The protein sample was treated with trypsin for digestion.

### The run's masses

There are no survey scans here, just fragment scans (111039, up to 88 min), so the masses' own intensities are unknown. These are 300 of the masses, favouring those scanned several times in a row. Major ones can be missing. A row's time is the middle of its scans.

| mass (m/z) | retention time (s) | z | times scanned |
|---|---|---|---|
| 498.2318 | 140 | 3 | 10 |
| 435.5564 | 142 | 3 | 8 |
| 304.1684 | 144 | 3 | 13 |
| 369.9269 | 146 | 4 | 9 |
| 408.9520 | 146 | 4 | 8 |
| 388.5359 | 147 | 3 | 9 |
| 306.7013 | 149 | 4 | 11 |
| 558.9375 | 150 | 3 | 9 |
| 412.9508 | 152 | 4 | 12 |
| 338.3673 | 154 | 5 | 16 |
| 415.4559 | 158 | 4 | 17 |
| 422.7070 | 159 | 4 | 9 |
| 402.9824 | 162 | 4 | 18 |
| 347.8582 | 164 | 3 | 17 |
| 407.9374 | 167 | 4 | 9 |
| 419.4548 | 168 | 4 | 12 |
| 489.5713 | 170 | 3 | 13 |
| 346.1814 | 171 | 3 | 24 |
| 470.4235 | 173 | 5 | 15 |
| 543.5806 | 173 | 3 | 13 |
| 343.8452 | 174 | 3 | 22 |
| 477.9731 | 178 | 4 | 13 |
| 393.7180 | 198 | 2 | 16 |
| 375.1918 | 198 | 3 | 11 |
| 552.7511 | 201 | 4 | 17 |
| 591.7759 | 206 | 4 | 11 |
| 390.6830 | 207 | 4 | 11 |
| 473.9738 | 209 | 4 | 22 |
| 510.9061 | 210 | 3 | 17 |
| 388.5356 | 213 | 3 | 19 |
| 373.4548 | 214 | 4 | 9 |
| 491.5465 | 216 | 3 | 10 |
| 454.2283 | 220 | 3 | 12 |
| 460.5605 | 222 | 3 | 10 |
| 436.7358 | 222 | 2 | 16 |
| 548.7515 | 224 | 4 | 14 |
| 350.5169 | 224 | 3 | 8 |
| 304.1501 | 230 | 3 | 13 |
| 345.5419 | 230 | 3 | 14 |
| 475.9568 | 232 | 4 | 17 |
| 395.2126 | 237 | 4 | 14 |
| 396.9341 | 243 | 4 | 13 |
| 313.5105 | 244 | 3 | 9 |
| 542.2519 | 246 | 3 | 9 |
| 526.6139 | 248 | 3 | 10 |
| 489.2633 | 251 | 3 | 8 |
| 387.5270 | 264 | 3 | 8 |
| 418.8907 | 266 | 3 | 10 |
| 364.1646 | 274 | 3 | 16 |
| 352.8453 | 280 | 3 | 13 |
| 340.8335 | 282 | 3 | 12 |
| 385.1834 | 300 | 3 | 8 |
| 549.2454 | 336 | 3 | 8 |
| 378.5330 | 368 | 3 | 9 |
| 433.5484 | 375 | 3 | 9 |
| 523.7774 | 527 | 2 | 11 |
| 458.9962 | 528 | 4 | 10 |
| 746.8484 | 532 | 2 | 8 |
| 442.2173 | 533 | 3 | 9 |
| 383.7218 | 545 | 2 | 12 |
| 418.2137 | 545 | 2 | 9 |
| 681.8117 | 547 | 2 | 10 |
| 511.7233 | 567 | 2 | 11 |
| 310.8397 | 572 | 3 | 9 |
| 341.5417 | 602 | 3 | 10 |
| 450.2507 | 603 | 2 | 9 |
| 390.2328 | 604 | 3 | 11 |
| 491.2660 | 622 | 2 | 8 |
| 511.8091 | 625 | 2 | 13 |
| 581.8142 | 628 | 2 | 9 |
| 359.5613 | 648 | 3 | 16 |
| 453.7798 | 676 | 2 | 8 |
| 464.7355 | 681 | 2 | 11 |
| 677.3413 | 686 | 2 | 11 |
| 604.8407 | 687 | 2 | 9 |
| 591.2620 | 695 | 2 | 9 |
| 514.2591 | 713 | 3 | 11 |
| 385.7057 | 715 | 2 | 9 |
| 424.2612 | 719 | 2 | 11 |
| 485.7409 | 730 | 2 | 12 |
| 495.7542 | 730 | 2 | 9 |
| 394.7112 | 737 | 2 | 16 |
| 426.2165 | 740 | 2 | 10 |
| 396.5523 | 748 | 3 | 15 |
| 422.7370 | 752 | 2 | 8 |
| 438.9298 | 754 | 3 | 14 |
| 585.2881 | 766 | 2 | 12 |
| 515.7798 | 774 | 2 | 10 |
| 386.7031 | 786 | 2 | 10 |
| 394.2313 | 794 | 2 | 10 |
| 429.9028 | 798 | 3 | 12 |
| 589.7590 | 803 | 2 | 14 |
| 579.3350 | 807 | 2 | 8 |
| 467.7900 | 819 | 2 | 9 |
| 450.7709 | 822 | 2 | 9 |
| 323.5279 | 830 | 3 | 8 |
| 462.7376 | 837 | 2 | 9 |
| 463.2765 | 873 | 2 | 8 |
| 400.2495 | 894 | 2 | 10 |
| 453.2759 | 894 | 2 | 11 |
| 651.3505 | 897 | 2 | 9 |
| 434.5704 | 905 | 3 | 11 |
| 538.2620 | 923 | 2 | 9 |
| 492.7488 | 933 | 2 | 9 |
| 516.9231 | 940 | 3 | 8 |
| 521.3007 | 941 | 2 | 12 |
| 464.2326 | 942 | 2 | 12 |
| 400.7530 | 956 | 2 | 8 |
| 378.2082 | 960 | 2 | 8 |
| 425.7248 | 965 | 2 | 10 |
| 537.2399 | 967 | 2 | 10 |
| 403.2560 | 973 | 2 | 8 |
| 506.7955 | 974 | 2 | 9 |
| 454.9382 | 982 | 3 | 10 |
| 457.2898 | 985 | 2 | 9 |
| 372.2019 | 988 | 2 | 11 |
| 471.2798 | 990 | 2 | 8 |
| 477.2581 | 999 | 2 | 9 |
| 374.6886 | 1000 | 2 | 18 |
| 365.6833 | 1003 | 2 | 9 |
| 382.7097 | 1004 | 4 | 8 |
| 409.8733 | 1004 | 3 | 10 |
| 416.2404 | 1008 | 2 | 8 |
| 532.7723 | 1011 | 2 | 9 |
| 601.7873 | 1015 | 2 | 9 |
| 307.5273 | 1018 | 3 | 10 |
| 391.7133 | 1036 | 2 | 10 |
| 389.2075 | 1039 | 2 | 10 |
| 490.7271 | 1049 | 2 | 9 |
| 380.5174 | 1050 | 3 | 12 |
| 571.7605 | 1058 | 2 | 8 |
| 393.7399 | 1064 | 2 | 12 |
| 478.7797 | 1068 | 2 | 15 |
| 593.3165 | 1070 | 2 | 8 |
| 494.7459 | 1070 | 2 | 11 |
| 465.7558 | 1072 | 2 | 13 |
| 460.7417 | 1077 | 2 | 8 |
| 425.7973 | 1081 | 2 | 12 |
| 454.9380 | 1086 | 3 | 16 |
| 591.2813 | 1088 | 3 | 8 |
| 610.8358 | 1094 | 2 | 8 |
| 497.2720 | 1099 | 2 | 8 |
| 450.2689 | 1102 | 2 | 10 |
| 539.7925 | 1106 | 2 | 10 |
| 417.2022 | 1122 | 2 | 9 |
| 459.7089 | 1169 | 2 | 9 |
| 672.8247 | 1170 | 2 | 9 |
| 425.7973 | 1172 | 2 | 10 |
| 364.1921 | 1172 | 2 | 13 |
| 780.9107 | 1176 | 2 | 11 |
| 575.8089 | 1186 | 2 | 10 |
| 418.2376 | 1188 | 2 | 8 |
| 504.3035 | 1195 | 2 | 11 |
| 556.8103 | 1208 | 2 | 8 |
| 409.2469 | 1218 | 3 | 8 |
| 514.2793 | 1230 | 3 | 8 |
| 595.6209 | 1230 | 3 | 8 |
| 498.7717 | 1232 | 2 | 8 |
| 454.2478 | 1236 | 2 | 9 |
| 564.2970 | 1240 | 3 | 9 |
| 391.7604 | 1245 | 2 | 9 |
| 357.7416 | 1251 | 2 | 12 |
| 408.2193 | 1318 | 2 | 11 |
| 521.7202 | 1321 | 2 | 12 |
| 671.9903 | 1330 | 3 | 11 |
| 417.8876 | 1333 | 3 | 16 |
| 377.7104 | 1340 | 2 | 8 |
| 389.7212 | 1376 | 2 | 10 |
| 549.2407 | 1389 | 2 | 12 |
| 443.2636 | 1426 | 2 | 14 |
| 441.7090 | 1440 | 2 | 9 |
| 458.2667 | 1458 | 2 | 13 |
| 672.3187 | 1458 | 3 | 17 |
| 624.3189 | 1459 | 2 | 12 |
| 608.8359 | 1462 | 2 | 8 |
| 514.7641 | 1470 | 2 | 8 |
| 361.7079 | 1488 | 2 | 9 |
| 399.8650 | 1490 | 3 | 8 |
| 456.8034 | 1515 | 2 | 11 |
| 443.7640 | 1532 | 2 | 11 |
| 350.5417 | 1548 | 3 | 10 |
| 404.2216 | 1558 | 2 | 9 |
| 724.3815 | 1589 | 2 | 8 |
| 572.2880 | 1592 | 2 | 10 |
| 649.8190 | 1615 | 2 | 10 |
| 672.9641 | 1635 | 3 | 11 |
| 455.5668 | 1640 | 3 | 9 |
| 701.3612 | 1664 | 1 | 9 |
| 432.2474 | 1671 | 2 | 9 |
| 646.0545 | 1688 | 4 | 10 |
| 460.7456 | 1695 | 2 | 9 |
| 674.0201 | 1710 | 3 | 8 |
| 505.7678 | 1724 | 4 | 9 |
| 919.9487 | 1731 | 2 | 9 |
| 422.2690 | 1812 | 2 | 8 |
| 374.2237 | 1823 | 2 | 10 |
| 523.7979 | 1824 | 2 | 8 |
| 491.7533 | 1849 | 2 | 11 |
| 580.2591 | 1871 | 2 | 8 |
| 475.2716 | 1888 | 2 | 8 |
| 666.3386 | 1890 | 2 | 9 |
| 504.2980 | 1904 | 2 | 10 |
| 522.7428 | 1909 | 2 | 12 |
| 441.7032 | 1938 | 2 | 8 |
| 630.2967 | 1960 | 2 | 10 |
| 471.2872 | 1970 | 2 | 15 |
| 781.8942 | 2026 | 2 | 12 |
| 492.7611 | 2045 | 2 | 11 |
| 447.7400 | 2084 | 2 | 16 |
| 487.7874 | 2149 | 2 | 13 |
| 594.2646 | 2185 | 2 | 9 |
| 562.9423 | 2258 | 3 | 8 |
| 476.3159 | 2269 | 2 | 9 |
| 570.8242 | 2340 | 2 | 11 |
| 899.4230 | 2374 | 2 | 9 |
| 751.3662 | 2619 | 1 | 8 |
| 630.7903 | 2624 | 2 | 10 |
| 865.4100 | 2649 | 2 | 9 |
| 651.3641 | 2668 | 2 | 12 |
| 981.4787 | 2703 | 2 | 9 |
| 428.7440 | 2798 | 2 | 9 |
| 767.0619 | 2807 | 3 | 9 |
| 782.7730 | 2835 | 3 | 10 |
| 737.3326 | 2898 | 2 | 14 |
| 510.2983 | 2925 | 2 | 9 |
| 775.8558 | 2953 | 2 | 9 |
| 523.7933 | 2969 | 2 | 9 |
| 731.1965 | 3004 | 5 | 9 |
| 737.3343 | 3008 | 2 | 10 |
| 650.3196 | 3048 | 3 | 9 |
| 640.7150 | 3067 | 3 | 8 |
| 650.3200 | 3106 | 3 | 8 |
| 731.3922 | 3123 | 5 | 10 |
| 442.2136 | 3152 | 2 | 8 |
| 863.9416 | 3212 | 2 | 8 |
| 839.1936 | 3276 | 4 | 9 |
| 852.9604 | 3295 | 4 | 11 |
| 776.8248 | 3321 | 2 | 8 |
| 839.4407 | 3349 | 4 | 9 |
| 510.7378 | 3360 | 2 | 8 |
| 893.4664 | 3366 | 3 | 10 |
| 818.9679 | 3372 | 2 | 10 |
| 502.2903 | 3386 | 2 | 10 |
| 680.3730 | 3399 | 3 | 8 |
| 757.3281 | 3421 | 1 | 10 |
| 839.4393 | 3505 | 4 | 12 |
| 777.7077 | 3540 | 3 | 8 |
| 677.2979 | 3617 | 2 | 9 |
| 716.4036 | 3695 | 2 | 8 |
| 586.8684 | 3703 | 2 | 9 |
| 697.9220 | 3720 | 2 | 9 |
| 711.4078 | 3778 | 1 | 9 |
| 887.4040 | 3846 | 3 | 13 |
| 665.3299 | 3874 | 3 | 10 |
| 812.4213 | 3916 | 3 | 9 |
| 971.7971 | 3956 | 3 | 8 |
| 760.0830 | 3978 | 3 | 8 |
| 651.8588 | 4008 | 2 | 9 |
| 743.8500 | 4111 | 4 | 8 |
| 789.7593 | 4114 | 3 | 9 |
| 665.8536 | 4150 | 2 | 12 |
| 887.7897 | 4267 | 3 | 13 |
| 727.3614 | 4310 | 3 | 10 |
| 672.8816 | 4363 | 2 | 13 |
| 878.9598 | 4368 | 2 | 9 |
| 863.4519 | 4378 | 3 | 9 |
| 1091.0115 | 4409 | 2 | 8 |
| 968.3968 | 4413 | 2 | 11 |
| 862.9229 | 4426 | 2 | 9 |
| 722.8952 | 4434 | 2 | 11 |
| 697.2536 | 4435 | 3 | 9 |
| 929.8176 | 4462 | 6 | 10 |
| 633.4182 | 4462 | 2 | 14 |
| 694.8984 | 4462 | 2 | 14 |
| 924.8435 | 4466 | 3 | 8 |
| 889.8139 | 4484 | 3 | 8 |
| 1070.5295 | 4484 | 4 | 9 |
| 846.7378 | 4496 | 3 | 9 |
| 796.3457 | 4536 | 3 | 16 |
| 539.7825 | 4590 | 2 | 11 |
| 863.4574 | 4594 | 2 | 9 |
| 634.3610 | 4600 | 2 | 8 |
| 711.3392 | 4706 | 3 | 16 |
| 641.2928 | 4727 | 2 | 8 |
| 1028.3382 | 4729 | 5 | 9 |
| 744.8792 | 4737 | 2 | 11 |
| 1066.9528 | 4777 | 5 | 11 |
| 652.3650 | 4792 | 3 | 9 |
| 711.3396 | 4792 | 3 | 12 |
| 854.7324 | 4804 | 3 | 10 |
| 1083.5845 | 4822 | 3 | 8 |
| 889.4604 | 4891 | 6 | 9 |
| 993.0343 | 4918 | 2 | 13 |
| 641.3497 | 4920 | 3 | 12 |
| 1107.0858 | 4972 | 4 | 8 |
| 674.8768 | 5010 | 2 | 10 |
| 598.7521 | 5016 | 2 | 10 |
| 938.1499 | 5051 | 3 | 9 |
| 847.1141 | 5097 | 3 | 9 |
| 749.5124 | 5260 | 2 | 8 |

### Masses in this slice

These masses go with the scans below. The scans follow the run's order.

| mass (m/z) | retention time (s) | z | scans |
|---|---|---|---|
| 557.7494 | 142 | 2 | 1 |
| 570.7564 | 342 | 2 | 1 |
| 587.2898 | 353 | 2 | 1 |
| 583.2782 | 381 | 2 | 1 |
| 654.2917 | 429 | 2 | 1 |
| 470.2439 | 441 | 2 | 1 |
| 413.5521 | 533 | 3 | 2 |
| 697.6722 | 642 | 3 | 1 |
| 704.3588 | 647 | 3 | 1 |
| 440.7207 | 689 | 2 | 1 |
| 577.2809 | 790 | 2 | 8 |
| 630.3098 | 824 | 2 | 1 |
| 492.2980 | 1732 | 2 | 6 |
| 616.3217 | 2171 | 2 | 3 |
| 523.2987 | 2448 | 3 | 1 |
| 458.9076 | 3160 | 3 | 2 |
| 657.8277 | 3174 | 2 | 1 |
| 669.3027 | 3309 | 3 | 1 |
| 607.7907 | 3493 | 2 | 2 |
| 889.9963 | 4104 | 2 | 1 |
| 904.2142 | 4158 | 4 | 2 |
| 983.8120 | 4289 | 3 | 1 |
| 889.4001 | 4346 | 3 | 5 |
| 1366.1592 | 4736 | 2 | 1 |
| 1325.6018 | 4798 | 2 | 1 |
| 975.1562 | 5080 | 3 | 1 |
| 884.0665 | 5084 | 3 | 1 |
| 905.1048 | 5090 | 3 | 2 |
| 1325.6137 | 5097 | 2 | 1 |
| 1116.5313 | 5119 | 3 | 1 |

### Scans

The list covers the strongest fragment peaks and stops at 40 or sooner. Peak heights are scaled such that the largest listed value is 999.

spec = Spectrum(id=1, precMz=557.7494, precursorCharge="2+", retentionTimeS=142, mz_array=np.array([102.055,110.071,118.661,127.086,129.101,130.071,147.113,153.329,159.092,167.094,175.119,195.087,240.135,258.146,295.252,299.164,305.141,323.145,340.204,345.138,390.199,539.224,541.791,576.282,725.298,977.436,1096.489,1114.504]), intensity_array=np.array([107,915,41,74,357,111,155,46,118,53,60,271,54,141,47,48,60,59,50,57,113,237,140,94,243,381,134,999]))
Peptide call: HGQSEWNEK
Estimated confidence: almost certain
Annotated peaks: [(102.055, "imm E"), (110.071, "imm H"), (129.101, "y1-H2O"), (147.113, "y1"), (159.092, "imm W"), (167.094, "a2"), (195.087, "b2"), (258.146, "y2-H2O"), (305.141, "b3-H2O"), (323.145, "b3"), (390.199, "y3"), (539.224, "b5"), (576.282, "y4"), (725.298, "b6"), (977.436, "y8")]

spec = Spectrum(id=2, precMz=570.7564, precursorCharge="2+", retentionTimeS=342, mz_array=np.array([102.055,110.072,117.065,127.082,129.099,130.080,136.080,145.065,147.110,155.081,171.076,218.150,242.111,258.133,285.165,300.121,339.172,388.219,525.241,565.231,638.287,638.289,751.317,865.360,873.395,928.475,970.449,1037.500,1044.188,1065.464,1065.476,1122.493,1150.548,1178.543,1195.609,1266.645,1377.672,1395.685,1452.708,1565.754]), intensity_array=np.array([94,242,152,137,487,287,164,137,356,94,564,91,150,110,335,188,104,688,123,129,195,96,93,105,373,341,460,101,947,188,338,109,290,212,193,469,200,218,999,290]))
Peptide call: (+26)-HGQSEWNEK
Estimated confidence: less likely
Annotated peaks: [(102.055, "imm E"), (110.072, "imm H"), (147.110, "y1"), (565.231, "b5"), (751.317, "b6"), (865.360, "b7")]

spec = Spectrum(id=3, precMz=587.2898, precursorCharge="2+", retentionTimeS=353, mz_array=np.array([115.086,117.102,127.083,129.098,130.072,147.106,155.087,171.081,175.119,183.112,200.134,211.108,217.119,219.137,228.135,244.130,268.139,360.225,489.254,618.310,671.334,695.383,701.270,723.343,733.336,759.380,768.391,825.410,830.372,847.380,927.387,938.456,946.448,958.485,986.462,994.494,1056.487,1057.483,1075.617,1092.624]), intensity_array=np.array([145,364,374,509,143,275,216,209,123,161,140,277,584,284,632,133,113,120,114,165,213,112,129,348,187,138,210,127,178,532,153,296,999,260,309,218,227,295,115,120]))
Peptide call: VQVNDEENVK
Estimated confidence: almost certain
Annotated peaks: [(211.108, "b2-NH3"), (228.135, "b2"), (360.225, "y3"), (618.310, "y5"), (733.336, "y6"), (847.380, "y7"), (946.448, "y8"), (1056.487, "y9-H2O"), (1057.483, "y9-NH3")]

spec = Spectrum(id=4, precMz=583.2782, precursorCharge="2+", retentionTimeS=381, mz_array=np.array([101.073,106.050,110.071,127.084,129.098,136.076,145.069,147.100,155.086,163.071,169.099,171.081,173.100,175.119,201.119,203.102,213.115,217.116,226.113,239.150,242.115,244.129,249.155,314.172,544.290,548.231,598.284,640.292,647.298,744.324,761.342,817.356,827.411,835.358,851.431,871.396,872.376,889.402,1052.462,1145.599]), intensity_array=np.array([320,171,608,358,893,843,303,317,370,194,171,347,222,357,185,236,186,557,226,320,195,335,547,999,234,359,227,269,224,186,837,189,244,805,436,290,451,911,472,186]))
Peptide call: IYQNVEEDR
Estimated confidence: almost certain
Annotated peaks: [(136.076, "imm Y"), (175.119, "y1"), (548.231, "y4"), (647.298, "y5"), (761.342, "y6"), (871.396, "y7-H2O"), (872.376, "y7-NH3"), (889.402, "y7"), (1052.462, "y8")]

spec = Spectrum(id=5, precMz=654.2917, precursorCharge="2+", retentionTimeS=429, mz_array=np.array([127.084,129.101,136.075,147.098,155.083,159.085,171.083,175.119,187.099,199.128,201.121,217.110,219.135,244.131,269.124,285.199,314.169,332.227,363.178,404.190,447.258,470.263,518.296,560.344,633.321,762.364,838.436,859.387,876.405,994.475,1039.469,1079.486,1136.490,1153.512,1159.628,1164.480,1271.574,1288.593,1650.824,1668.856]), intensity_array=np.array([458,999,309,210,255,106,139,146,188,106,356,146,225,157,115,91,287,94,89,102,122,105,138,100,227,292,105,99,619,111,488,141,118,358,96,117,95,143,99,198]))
Peptide call: GPNYNEDETIR
Estimated confidence: highly likely
Annotated peaks: [(136.075, "imm Y"), (155.083, "b2"), (175.119, "y1"), (269.124, "b3"), (518.296, "y4"), (633.321, "y5"), (762.364, "y6"), (859.387, "y7-NH3"), (876.405, "y7"), (1039.469, "y8"), (1136.490, "y9-NH3"), (1153.512, "y9")]

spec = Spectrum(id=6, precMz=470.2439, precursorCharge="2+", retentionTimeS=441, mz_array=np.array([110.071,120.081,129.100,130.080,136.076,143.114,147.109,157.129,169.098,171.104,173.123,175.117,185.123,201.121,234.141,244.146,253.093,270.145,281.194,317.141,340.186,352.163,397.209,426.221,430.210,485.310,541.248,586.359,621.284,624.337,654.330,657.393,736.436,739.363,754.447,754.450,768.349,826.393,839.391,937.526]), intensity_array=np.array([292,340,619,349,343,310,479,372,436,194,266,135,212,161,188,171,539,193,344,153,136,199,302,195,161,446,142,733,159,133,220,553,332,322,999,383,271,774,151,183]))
Peptide call: LSDNIYSK
Estimated confidence: almost certain
Annotated peaks: [(136.076, "imm Y"), (201.121, "b2"), (234.141, "y2"), (397.209, "y3"), (624.337, "y5"), (739.363, "y6"), (826.393, "y7")]

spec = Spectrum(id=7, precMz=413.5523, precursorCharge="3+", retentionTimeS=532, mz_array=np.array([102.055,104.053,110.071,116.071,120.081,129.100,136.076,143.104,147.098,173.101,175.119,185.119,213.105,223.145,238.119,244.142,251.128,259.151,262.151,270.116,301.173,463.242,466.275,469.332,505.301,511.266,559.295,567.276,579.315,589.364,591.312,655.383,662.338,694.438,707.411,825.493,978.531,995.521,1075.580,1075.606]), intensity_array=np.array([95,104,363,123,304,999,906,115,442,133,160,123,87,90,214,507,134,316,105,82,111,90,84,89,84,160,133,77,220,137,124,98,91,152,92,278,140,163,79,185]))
Peptide call: YPDGVKPTSFK
Estimated confidence: highly likely
Annotated peaks: [(120.081, "imm F"), (136.076, "imm Y"), (579.315, "y5"), (707.411, "y6"), (978.531, "y9"), (1075.580, "y10")]

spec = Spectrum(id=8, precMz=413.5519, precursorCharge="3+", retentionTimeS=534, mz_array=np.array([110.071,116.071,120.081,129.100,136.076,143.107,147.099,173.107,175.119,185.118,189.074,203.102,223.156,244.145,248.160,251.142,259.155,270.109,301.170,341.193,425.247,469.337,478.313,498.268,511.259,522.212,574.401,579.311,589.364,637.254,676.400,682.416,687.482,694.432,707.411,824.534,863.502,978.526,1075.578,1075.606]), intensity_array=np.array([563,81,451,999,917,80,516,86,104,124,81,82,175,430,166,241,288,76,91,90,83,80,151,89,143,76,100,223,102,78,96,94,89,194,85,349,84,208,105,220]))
Same precursor as scan 7 and at about the same time. Shared peaks include that scan's y5, y6, y9 and y10.
Peptide call: YPDGVKPTSFK
Estimated confidence: almost certain
Annotated peaks: [(120.081, "imm F"), (136.076, "imm Y"), (270.109, "internal-PDG"), (579.311, "y5"), (707.411, "y6"), (863.502, "y8"), (978.526, "y9"), (1075.578, "y10")]

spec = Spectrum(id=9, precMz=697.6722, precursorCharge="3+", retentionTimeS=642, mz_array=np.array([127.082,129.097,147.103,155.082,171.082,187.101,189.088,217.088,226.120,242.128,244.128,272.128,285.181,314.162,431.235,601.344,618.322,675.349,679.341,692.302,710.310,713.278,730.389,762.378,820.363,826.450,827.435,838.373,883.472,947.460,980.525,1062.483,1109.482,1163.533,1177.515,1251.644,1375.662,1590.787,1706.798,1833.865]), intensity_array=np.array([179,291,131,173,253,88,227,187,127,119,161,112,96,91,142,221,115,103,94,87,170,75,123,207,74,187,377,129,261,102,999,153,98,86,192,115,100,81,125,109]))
Peptide call: PQGLFRSEDNGQSWENVK
Estimated confidence: about even
Annotated peaks: [(226.120, "b2"), (675.349, "y5"), (762.378, "y6"), (947.460, "y8")]

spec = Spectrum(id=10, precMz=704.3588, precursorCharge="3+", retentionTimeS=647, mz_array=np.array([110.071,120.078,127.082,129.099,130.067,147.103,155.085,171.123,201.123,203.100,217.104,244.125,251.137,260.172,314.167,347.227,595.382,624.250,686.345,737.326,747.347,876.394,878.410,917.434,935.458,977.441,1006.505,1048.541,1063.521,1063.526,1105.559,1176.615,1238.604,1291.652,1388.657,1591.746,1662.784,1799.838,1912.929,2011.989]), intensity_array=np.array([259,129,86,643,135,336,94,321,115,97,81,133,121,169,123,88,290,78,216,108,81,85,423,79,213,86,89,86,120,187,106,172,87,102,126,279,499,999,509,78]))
Peptide call: VVIHAGQDDLGKGDTEESLK
Estimated confidence: almost certain
Annotated peaks: [(110.071, "imm H"), (201.123, "internal-SL"), (347.227, "y3"), (878.410, "y8"), (935.458, "b9"), (1006.505, "y9"), (1048.541, "b10"), (1063.526, "y10"), (1105.559, "b11"), (1176.615, "y11"), (1591.746, "y15"), (1662.784, "y16"), (1799.838, "y17"), (1912.929, "y18"), (2011.989, "y19")]

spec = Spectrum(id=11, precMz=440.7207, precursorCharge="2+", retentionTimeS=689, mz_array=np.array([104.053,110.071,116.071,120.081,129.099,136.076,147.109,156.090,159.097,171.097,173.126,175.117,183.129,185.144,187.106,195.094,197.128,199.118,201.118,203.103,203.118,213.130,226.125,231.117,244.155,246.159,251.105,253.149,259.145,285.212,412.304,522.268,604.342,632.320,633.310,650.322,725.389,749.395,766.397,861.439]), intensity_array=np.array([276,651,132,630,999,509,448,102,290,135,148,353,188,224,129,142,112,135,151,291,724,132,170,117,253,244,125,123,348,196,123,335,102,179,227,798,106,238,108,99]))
Peptide call: MVQFEAR
Estimated confidence: almost certain
Annotated peaks: [(104.053, "imm M"), (120.081, "imm F"), (175.117, "y1"), (203.118, "a2"), (231.117, "b2"), (246.159, "y2"), (522.268, "y4"), (632.320, "y5-H2O"), (633.310, "y5-NH3"), (650.322, "y5"), (749.395, "y6")]

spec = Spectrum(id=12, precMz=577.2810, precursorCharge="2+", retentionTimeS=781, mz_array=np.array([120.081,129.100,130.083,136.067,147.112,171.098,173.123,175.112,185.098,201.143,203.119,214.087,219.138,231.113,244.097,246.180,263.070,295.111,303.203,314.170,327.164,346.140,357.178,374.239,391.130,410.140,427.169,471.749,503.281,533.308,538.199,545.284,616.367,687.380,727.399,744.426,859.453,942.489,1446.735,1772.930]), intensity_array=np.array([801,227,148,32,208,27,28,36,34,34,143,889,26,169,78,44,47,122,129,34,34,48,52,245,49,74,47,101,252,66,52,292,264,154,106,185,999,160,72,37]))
Peptide call: FM(ox)DQIEAGVK
Estimated confidence: almost certain
Annotated peaks: [(120.081, "imm F"), (147.112, "y1"), (231.113, "b2-CH4SO"), (246.180, "y2"), (263.070, "internal-M(ox)D"), (295.111, "b2"), (303.203, "y3"), (314.170, "internal-IEA"), (346.140, "b3-CH4SO"), (357.178, "internal-DQI"), (374.239, "y4"), (391.130, "internal-M(ox)DQ"), (410.140, "b3"), (503.281, "y5"), (538.199, "b4"), (545.284, "precursor-CH4SO++"), (616.367, "y6"), (727.399, "y7-NH3"), (744.426, "y7"), (859.453, "y8"), (942.489, "y9-CH4SO")]

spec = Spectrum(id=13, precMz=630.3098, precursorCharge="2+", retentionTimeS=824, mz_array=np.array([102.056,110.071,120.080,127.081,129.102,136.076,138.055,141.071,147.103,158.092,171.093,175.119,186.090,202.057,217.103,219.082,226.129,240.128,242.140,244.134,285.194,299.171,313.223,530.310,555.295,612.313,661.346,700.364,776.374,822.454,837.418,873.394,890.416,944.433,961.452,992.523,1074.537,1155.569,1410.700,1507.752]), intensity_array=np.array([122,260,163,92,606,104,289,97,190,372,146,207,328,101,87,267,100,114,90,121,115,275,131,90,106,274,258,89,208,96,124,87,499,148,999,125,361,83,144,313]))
Peptide call: NALANDMQQVR
Estimated confidence: almost certain
Annotated peaks: [(158.092, "a2"), (175.119, "y1"), (186.090, "b2"), (299.171, "b3"), (530.310, "y4"), (661.346, "y5"), (776.374, "y6"), (873.394, "y7-NH3"), (890.416, "y7"), (944.433, "y8-NH3"), (961.452, "y8"), (1074.537, "y9")]

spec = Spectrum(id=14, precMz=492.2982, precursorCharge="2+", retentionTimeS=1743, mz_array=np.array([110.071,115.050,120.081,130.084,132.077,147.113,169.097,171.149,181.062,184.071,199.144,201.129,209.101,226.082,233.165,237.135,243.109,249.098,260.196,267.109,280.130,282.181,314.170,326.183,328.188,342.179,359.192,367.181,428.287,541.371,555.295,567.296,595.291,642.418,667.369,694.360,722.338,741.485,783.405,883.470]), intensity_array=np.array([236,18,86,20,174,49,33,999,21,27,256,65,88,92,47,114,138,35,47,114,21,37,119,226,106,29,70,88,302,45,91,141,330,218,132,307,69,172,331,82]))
Peptide call: NQVTLPALK
Estimated confidence: almost certain
Annotated peaks: [(130.084, "y1-NH3"), (147.113, "y1"), (226.082, "b2-NH3"), (243.109, "b2"), (260.196, "y2"), (342.179, "b3"), (428.287, "y4"), (541.371, "y5"), (642.418, "y6"), (741.485, "y7")]

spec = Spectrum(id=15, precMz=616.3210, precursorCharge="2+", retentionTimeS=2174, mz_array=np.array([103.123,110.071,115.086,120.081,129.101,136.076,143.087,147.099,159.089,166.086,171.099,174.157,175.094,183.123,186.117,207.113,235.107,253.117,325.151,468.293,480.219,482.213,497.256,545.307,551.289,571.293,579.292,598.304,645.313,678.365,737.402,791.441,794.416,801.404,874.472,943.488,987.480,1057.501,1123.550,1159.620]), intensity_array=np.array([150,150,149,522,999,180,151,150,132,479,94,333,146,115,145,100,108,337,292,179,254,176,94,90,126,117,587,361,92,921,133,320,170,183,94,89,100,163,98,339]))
Peptide call: NVEHVVITSSF
Estimated confidence: almost certain
Annotated peaks: [(110.071, "imm H"), (120.081, "imm F"), (166.086, "y1"), (235.107, "y2-H2O"), (253.117, "y2"), (325.151, "b3-H2O"), (480.219, "b4"), (551.289, "a5"), (579.292, "b5"), (678.365, "b6"), (791.441, "b7"), (874.472, "b8-H2O")]

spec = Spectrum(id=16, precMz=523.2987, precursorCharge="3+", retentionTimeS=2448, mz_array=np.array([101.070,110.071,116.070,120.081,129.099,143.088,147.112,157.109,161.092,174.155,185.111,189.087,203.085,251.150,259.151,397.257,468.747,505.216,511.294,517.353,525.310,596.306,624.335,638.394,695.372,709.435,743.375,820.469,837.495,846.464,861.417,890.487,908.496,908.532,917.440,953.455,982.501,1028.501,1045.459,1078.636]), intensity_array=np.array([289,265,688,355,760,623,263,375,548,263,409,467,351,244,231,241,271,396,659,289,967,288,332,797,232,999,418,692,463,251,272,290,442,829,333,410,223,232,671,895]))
Peptide call: STTTVGLAQALGAHLK
Estimated confidence: almost certain
Annotated peaks: [(101.070, "imm Q"), (110.071, "imm H"), (147.112, "y1"), (161.092, "a2"), (189.087, "b2"), (251.150, "internal-HL"), (397.257, "y3"), (525.310, "y5"), (638.394, "y6"), (709.435, "y7"), (820.469, "y8-NH3"), (837.495, "y8"), (908.532, "y9"), (1078.636, "y11")]

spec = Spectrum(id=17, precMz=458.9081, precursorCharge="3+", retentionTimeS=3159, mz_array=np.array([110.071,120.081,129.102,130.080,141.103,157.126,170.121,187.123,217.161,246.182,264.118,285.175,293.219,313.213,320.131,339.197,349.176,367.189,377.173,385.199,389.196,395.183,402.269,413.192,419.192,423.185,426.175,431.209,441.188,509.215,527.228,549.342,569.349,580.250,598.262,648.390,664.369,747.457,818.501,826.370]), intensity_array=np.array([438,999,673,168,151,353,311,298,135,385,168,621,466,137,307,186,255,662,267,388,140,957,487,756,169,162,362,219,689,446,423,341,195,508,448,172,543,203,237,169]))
Peptide call: (+26)-DFHTAIDFGVVK
Estimated confidence: highly likely
Annotated peaks: [(110.071, "imm H"), (120.081, "imm F"), (129.102, "y1-H2O"), (246.182, "y2"), (264.118, "b4++"), (402.269, "y4"), (419.192, "internal-DFGV"), (426.175, "b3"), (509.215, "b4-H2O"), (527.228, "b4"), (549.342, "y5"), (580.250, "b5-H2O"), (598.262, "b5"), (664.369, "y6"), (826.370, "b7")]

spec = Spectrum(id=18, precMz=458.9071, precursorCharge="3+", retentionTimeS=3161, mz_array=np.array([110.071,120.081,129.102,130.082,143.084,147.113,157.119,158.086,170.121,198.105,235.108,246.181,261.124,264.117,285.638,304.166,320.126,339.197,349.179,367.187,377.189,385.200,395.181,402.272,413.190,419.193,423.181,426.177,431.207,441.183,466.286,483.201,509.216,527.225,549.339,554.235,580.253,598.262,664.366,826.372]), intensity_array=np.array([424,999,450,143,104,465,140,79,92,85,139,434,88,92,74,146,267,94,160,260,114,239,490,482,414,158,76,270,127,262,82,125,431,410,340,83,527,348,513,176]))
The same precursor as scan 17 and at about the same time. The peaks in common include that scan's b4, b4++, b5, b7, y2, y4, y5 and y6.
Peptide call: (+26)-DFHTAIDFGVVK
Estimated confidence: highly likely
Annotated peaks: [(110.071, "imm H"), (120.081, "imm F"), (129.102, "y1-H2O"), (147.113, "y1"), (246.181, "y2"), (261.124, "a2"), (264.117, "b4++"), (304.166, "internal-FGV"), (320.126, "internal-DFG"), (402.272, "y4"), (419.193, "internal-DFGV"), (426.177, "b3"), (509.216, "b4-H2O"), (527.225, "b4"), (549.339, "y5"), (580.253, "b5-H2O"), (598.262, "b5"), (664.366, "y6"), (826.372, "b7")]

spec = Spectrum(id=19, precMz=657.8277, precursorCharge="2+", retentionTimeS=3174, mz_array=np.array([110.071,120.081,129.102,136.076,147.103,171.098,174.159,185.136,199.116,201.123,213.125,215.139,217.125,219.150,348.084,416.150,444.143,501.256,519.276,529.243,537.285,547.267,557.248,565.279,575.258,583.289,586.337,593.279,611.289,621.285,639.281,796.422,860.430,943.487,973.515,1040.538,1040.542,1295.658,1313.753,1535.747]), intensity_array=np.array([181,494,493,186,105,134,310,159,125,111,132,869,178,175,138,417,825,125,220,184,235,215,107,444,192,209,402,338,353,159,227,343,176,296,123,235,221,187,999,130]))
Peptide call: ASDPFGSLFSSAK selected as M+1
Estimated confidence: more likely than not
Annotated peaks: [(120.081, "imm F"), (129.102, "y1-H2O"), (201.123, "y2-NH3"), (796.422, "y8"), (943.487, "y9"), (1040.542, "y10")]

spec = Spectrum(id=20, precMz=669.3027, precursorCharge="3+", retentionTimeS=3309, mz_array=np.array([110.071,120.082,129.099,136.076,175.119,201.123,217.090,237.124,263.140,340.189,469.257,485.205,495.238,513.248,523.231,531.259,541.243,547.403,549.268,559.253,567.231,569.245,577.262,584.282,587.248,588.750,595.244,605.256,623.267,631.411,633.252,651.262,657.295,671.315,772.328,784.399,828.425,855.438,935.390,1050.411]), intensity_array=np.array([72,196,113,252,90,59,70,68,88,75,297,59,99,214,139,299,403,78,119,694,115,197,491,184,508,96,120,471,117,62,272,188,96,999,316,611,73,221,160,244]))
Peptide call: AFEHTADYDTAISDFFR
Estimated confidence: almost certain
Annotated peaks: [(110.071, "imm H"), (120.082, "imm F"), (136.076, "imm Y"), (175.119, "y1"), (201.123, "internal-IS"), (469.257, "y3"), (567.231, "b10-H2O++"), (584.282, "y4"), (657.295, "b6"), (671.315, "y5"), (772.328, "b7"), (784.399, "y6"), (855.438, "y7"), (935.390, "b8"), (1050.411, "b9")]

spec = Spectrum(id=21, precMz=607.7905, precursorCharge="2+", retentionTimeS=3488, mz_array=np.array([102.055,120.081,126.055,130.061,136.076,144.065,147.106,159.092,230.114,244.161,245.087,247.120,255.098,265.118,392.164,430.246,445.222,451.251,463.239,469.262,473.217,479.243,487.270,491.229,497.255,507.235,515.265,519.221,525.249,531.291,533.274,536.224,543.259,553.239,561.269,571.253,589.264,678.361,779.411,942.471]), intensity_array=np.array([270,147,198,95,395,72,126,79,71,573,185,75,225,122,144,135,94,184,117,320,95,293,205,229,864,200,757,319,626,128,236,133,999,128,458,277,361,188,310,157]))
Peptide call: (ac)-TEYTFTWPK
Estimated confidence: almost certain
Annotated peaks: [(102.055, "imm E"), (120.081, "imm F"), (136.076, "imm Y"), (144.065, "b1"), (159.092, "imm W"), (255.098, "b2-H2O"), (430.246, "y3"), (531.291, "y4"), (678.361, "y5"), (779.411, "y6"), (942.471, "y7")]

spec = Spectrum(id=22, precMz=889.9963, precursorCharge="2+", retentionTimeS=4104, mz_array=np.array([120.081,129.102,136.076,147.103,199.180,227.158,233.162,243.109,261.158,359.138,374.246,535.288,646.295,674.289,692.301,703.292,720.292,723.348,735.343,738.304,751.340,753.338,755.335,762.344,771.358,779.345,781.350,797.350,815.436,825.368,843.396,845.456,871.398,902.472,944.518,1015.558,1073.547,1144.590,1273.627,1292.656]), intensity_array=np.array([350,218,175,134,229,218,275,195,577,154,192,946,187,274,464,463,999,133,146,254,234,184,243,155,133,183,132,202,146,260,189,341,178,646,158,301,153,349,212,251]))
Peptide call: FLLLNYLGPNVPYQK
Estimated confidence: almost certain
Annotated peaks: [(120.081, "imm F"), (129.102, "y1-H2O"), (136.076, "imm Y"), (233.162, "a2"), (261.158, "b2"), (374.246, "b3"), (535.288, "y4"), (845.456, "y7"), (902.472, "y8"), (1015.558, "y9"), (1292.656, "y11")]

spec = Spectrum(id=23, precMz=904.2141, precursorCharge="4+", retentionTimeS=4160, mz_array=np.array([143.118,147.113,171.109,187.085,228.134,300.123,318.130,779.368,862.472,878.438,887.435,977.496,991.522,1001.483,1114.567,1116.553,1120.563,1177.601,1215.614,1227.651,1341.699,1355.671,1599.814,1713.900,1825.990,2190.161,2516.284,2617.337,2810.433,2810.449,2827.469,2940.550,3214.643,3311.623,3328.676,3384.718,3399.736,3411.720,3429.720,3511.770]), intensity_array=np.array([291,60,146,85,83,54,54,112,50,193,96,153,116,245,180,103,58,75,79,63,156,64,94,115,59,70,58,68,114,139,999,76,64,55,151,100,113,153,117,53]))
Peptide call: AVGESTEIPLTYYHNNIVGTLNLLNSMQTHGVK
Estimated confidence: highly likely
Annotated peaks: [(143.118, "a2"), (147.113, "y1"), (228.134, "b3"), (318.130, "internal-EST"), (887.435, "y8"), (1001.483, "y9"), (1114.567, "y10"), (1227.651, "y11"), (1341.699, "y12"), (1355.671, "b25-NH3++"), (2190.161, "y20"), (2516.284, "y22"), (2617.337, "y23"), (2810.433, "y25-NH3"), (2827.469, "y25"), (2940.550, "y26"), (3311.623, "b30")]

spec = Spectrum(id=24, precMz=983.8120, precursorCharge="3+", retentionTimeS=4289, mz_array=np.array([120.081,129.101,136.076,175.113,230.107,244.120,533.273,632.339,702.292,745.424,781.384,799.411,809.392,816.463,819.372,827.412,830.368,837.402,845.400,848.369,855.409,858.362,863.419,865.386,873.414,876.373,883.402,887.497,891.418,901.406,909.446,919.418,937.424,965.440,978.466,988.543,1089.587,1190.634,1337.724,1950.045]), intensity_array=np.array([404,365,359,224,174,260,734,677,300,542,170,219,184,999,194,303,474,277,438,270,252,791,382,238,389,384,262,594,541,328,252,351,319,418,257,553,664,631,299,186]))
Peptide call: LSEGEADLYLDQYNFTTTAAIVGSVDR selected as M+1
Estimated confidence: highly likely
Annotated peaks: [(120.081, "imm F"), (136.076, "imm Y"), (533.273, "y5"), (632.339, "y6"), (702.292, "b7"), (745.424, "y7"), (799.411, "y15-NH3++"), (816.463, "y8"), (863.419, "y16-NH3++"), (887.497, "y9"), (988.543, "y10"), (1089.587, "y11"), (1190.634, "y12"), (1337.724, "y13")]

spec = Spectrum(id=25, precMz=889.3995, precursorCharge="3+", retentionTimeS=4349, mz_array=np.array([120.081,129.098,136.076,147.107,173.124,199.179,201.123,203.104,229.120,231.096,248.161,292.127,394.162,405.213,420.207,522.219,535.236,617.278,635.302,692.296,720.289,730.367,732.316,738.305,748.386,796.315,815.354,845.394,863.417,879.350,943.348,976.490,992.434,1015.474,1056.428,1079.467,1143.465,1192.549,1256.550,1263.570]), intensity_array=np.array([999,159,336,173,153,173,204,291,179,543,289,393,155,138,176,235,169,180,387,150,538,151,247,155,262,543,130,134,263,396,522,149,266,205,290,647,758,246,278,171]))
Peptide call: TEYQLLDIDDGFLSLM(ox)NM(ox)DGDTK
Estimated confidence: almost certain
Annotated peaks: [(120.081, "imm F"), (136.076, "imm Y"), (201.123, "internal-LS"), (203.104, "a2"), (229.120, "internal-LD"), (231.096, "b2"), (248.161, "y2"), (292.127, "internal-YQ"), (394.162, "b3"), (405.213, "internal-YQL"), (420.207, "y4"), (522.219, "b4"), (535.236, "y5"), (635.302, "b5"), (730.367, "b6-H2O"), (732.316, "y7-CH4SO"), (748.386, "b6"), (796.315, "y7"), (845.394, "b7-H2O"), (863.417, "b7"), (879.350, "y8-CH4SO"), (943.348, "y8"), (976.490, "b8"), (992.434, "y9-CH4SO"), (1056.428, "y9"), (1079.467, "y10-CH4SO"), (1143.465, "y10"), (1192.549, "y11-CH4SO"), (1256.550, "y11"), (1263.570, "b11")]

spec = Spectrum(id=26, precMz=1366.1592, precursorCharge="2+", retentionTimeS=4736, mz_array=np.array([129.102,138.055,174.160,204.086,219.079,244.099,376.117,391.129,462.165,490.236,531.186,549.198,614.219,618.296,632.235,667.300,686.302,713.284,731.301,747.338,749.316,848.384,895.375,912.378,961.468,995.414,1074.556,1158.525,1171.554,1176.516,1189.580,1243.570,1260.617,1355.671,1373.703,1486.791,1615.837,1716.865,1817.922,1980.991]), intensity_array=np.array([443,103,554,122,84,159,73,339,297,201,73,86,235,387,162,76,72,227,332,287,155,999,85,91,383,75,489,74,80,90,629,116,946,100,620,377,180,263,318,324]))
Peptide call: NEM(ox)ASTVYTTELLADLITEQSNNR selected as M+2
Estimated confidence: almost certain
Annotated peaks: [(219.079, "internal-M(ox)A"), (391.129, "b3"), (462.165, "b4"), (490.236, "y4"), (531.186, "b5-H2O"), (549.198, "b5"), (618.296, "y5"), (632.235, "b6-H2O"), (731.301, "b7-H2O"), (747.338, "y6"), (749.316, "b7"), (848.384, "y7"), (912.378, "b8"), (961.468, "y8"), (995.414, "b9-H2O"), (1074.556, "y9"), (1189.580, "y10"), (1260.617, "y11"), (1373.703, "y12"), (1486.791, "y13"), (1615.837, "y14"), (1716.865, "y15"), (1817.922, "y16"), (1980.991, "y17")]

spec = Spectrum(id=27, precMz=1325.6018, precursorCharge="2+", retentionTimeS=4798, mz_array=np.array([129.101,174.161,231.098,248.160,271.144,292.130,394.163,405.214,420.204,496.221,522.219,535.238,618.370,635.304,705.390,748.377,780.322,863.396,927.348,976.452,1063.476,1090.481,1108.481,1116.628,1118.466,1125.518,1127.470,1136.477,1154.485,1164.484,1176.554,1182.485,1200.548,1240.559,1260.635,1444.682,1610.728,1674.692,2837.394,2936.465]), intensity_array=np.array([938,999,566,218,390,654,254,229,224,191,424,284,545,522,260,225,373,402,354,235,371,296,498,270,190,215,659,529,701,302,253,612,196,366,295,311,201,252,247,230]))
Against scan 25, this peptide measures about 15.99 Da lighter. The peaks in common include that scan's b2, b3, b4, b5, b6, y2, y4 and y5. Moved by the same mass: scan 25's y7 to 780.322, y8 to 927.348, y10 to 1127.470, y11 to 1240.559.
Peptide call: TEYQLLDIDDGFLSLM(ox)NMDGDTK
Estimated confidence: highly likely
Annotated peaks: [(129.101, "y1-H2O"), (231.098, "b2"), (248.160, "y2"), (394.163, "b3"), (405.214, "internal-YQL"), (420.204, "y4"), (522.219, "b4"), (535.238, "y5"), (635.304, "b5"), (748.377, "b6"), (780.322, "y7"), (927.348, "y8"), (1063.476, "y10-CH4SO"), (1127.470, "y10"), (1176.554, "y11-CH4SO"), (1240.559, "y11"), (1610.728, "b14"), (1674.692, "y15")]

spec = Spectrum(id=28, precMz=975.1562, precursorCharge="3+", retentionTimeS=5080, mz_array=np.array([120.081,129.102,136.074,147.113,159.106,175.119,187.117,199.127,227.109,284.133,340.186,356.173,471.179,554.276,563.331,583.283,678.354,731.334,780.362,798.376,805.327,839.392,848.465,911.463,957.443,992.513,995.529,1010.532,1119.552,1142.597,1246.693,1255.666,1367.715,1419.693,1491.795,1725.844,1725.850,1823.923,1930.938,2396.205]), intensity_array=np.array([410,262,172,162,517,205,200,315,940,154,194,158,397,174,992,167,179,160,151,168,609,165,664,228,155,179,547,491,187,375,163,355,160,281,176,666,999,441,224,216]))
Peptide call: SVPEIGWN(deam)TIVPEEDLFFGLDPYKR selected as M+1
Estimated confidence: more likely than not
Lower-ranked matches: SVPEIGWNTIVPEEDLFFGLDPYKR selected as M+2 - less likely
The extra dalton could be deamidation or an isotope peak.
Annotated peaks (first sequence): [(120.081, "imm F"), (136.074, "imm Y"), (175.119, "y1"), (340.186, "internal-PEI"), (563.331, "y4"), (583.283, "internal-PEIGW"), (678.354, "y5"), (848.465, "y7"), (995.529, "y8"), (1142.597, "y9"), (1255.666, "y10"), (1725.850, "y14")]

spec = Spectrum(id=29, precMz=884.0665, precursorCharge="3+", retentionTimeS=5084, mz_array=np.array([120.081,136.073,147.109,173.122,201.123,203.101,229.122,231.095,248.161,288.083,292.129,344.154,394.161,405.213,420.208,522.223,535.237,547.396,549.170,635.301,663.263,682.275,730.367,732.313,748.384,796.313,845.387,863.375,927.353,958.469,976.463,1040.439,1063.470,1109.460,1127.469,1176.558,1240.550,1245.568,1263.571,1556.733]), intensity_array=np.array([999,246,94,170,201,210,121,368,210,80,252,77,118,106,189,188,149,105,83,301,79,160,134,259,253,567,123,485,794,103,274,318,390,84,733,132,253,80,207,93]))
The same neutral mass as scan 27, at another charge, but 5 min later. A modification may sit on another residue here, which would move the fragments between the two sites. The peaks in common include that scan's b5, b6, y2, y4, y5, y8, y10 and y11.
Peptide call: TEYQLLDIDDGFLSLMNM(ox)DGDTK
Estimated confidence: almost certain
Annotated peaks: [(120.081, "imm F"), (136.073, "imm Y"), (201.123, "internal-LS"), (203.101, "a2"), (231.095, "b2"), (248.161, "y2"), (288.083, "internal-DDG"), (292.129, "internal-YQ"), (394.161, "b3"), (405.213, "internal-YQL"), (420.208, "y4"), (522.223, "b4"), (535.237, "y5"), (635.301, "b5"), (682.275, "y6"), (730.367, "b6-H2O"), (732.313, "y7-CH4SO"), (748.384, "b6"), (796.313, "y7"), (927.353, "y8"), (1040.439, "y9"), (1063.470, "y10-CH4SO"), (1109.460, "y10-H2O"), (1127.469, "y10"), (1176.558, "y11-CH4SO"), (1240.550, "y11"), (1245.568, "b11-H2O"), (1263.571, "b11")]

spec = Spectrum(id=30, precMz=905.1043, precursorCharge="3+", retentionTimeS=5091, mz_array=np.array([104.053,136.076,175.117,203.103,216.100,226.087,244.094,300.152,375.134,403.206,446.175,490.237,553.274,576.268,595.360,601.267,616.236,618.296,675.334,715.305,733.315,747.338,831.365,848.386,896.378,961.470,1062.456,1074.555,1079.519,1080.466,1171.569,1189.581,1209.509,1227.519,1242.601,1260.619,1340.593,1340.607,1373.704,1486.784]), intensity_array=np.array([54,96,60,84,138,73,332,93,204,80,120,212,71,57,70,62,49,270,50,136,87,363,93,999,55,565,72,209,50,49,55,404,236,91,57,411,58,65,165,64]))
Peptide call: NEMASTVYTTELLADLITEQSNNR
Estimated confidence: almost certain
Annotated peaks: [(104.053, "imm M"), (136.076, "imm Y"), (175.117, "y1"), (203.103, "internal-TT"), (216.100, "a2"), (244.094, "b2"), (375.134, "b3"), (403.206, "y3"), (446.175, "b4"), (490.237, "y4"), (601.267, "y5-NH3"), (616.236, "b6-H2O"), (618.296, "y5"), (715.305, "b7-H2O"), (733.315, "b7"), (747.338, "y6"), (831.365, "y7-NH3"), (848.386, "y7"), (896.378, "b8"), (961.470, "y8"), (1074.555, "y9"), (1080.466, "b10-H2O"), (1171.569, "y10-H2O"), (1189.581, "y10"), (1209.509, "b11-H2O"), (1227.519, "b11"), (1242.601, "y11-H2O"), (1260.619, "y11"), (1340.607, "b12"), (1373.704, "y12"), (1486.784, "y13")]

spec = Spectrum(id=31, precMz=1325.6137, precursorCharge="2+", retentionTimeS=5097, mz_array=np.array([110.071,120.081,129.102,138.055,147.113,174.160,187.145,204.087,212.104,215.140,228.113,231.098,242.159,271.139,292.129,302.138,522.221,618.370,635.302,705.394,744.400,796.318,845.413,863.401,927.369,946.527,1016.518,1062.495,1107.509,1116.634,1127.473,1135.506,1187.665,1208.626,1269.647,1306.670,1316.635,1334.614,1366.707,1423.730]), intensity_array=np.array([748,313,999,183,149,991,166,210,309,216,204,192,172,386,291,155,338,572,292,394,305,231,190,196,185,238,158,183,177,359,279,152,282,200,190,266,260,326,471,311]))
The same precursor as scan 27, but 5 min later. A modification may sit on another residue here, which would move the fragments between the two sites. The peaks in common include that scan's b2, b4, b5, y8 and y10.
Peptide call: TEYQLLDIDDGFLSLMNM(ox)DGDTK
Estimated confidence: highly likely
Annotated peaks: [(120.081, "imm F"), (129.102, "y1-H2O"), (147.113, "y1"), (231.098, "b2"), (522.221, "b4"), (635.302, "b5"), (796.318, "y7"), (845.413, "b7-H2O"), (927.369, "y8"), (1127.473, "y10")]

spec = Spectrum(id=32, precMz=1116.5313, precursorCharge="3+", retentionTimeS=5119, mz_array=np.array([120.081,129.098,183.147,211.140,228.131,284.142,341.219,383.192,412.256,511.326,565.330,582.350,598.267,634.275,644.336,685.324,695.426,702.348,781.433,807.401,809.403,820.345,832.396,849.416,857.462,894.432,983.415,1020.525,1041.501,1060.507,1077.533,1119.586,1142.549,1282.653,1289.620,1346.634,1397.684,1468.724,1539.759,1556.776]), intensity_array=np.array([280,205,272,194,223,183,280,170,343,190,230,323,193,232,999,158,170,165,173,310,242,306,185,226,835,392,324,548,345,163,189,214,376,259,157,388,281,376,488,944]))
Peptide call: DFIEEWYPEGVSEPLPLGFTFSYPASQNK
Estimated confidence: highly likely
Annotated peaks: [(120.081, "imm F"), (383.192, "internal-PEGV"), (634.275, "b5"), (644.336, "y6"), (807.401, "y7"), (820.345, "b6"), (894.432, "y8"), (983.415, "b7"), (1041.501, "y9"), (1142.549, "y10"), (1289.620, "y11"), (1346.634, "y12"), (1539.759, "y14-NH3"), (1556.776, "y14")]

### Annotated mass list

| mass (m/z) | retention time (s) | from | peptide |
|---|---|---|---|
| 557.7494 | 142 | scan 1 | HGQSEWNEK |
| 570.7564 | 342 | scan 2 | (+26)-HGQSEWNEK (only a guess) |
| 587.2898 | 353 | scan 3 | VQVNDEENVK |
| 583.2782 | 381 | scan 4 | IYQNVEEDR |
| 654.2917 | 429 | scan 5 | GPNYNEDETIR |
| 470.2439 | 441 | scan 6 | LSDNIYSK |
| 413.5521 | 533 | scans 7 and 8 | YPDGVKPTSFK |
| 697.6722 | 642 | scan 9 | PQGLFRSEDNGQSWENVK (uncertain) |
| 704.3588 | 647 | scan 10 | VVIHAGQDDLGKGDTEESLK |
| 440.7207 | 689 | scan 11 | MVQFEAR |
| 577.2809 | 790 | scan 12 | FM(ox)DQIEAGVK |
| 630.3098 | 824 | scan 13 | NALANDMQQVR |
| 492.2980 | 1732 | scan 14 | NQVTLPALK |
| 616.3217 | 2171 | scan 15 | NVEHVVITSSF |
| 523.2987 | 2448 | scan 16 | STTTVGLAQALGAHLK |
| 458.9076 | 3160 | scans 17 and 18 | (+26)-DFHTAIDFGVVK |
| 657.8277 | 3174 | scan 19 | ASDPFGSLFSSAK selected as M+1 (uncertain) |
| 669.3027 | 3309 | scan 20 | AFEHTADYDTAISDFFR |
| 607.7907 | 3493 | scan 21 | (ac)-TEYTFTWPK |
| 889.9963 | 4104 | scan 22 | FLLLNYLGPNVPYQK |
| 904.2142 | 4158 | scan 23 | AVGESTEIPLTYYHNNIVGTLNLLNSMQTHGVK |
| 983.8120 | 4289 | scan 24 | LSEGEADLYLDQYNFTTTAAIVGSVDR selected as M+1 |
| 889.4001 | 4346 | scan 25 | TEYQLLDIDDGFLSLM(ox)NM(ox)DGDTK |
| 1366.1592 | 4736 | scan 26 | NEM(ox)ASTVYTTELLADLITEQSNNR selected as M+2 |
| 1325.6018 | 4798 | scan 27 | TEYQLLDIDDGFLSLM(ox)NMDGDTK |
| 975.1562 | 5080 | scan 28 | SVPEIGWN(deam)TIVPEEDLFFGLDPYKR selected as M+1 (uncertain) |
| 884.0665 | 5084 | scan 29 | TEYQLLDIDDGFLSLMNM(ox)DGDTK |
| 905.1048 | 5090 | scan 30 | NEMASTVYTTELLADLITEQSNNR |
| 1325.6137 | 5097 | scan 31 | TEYQLLDIDDGFLSLMNM(ox)DGDTK |
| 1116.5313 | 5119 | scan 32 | DFIEEWYPEGVSEPLPLGFTFSYPASQNK |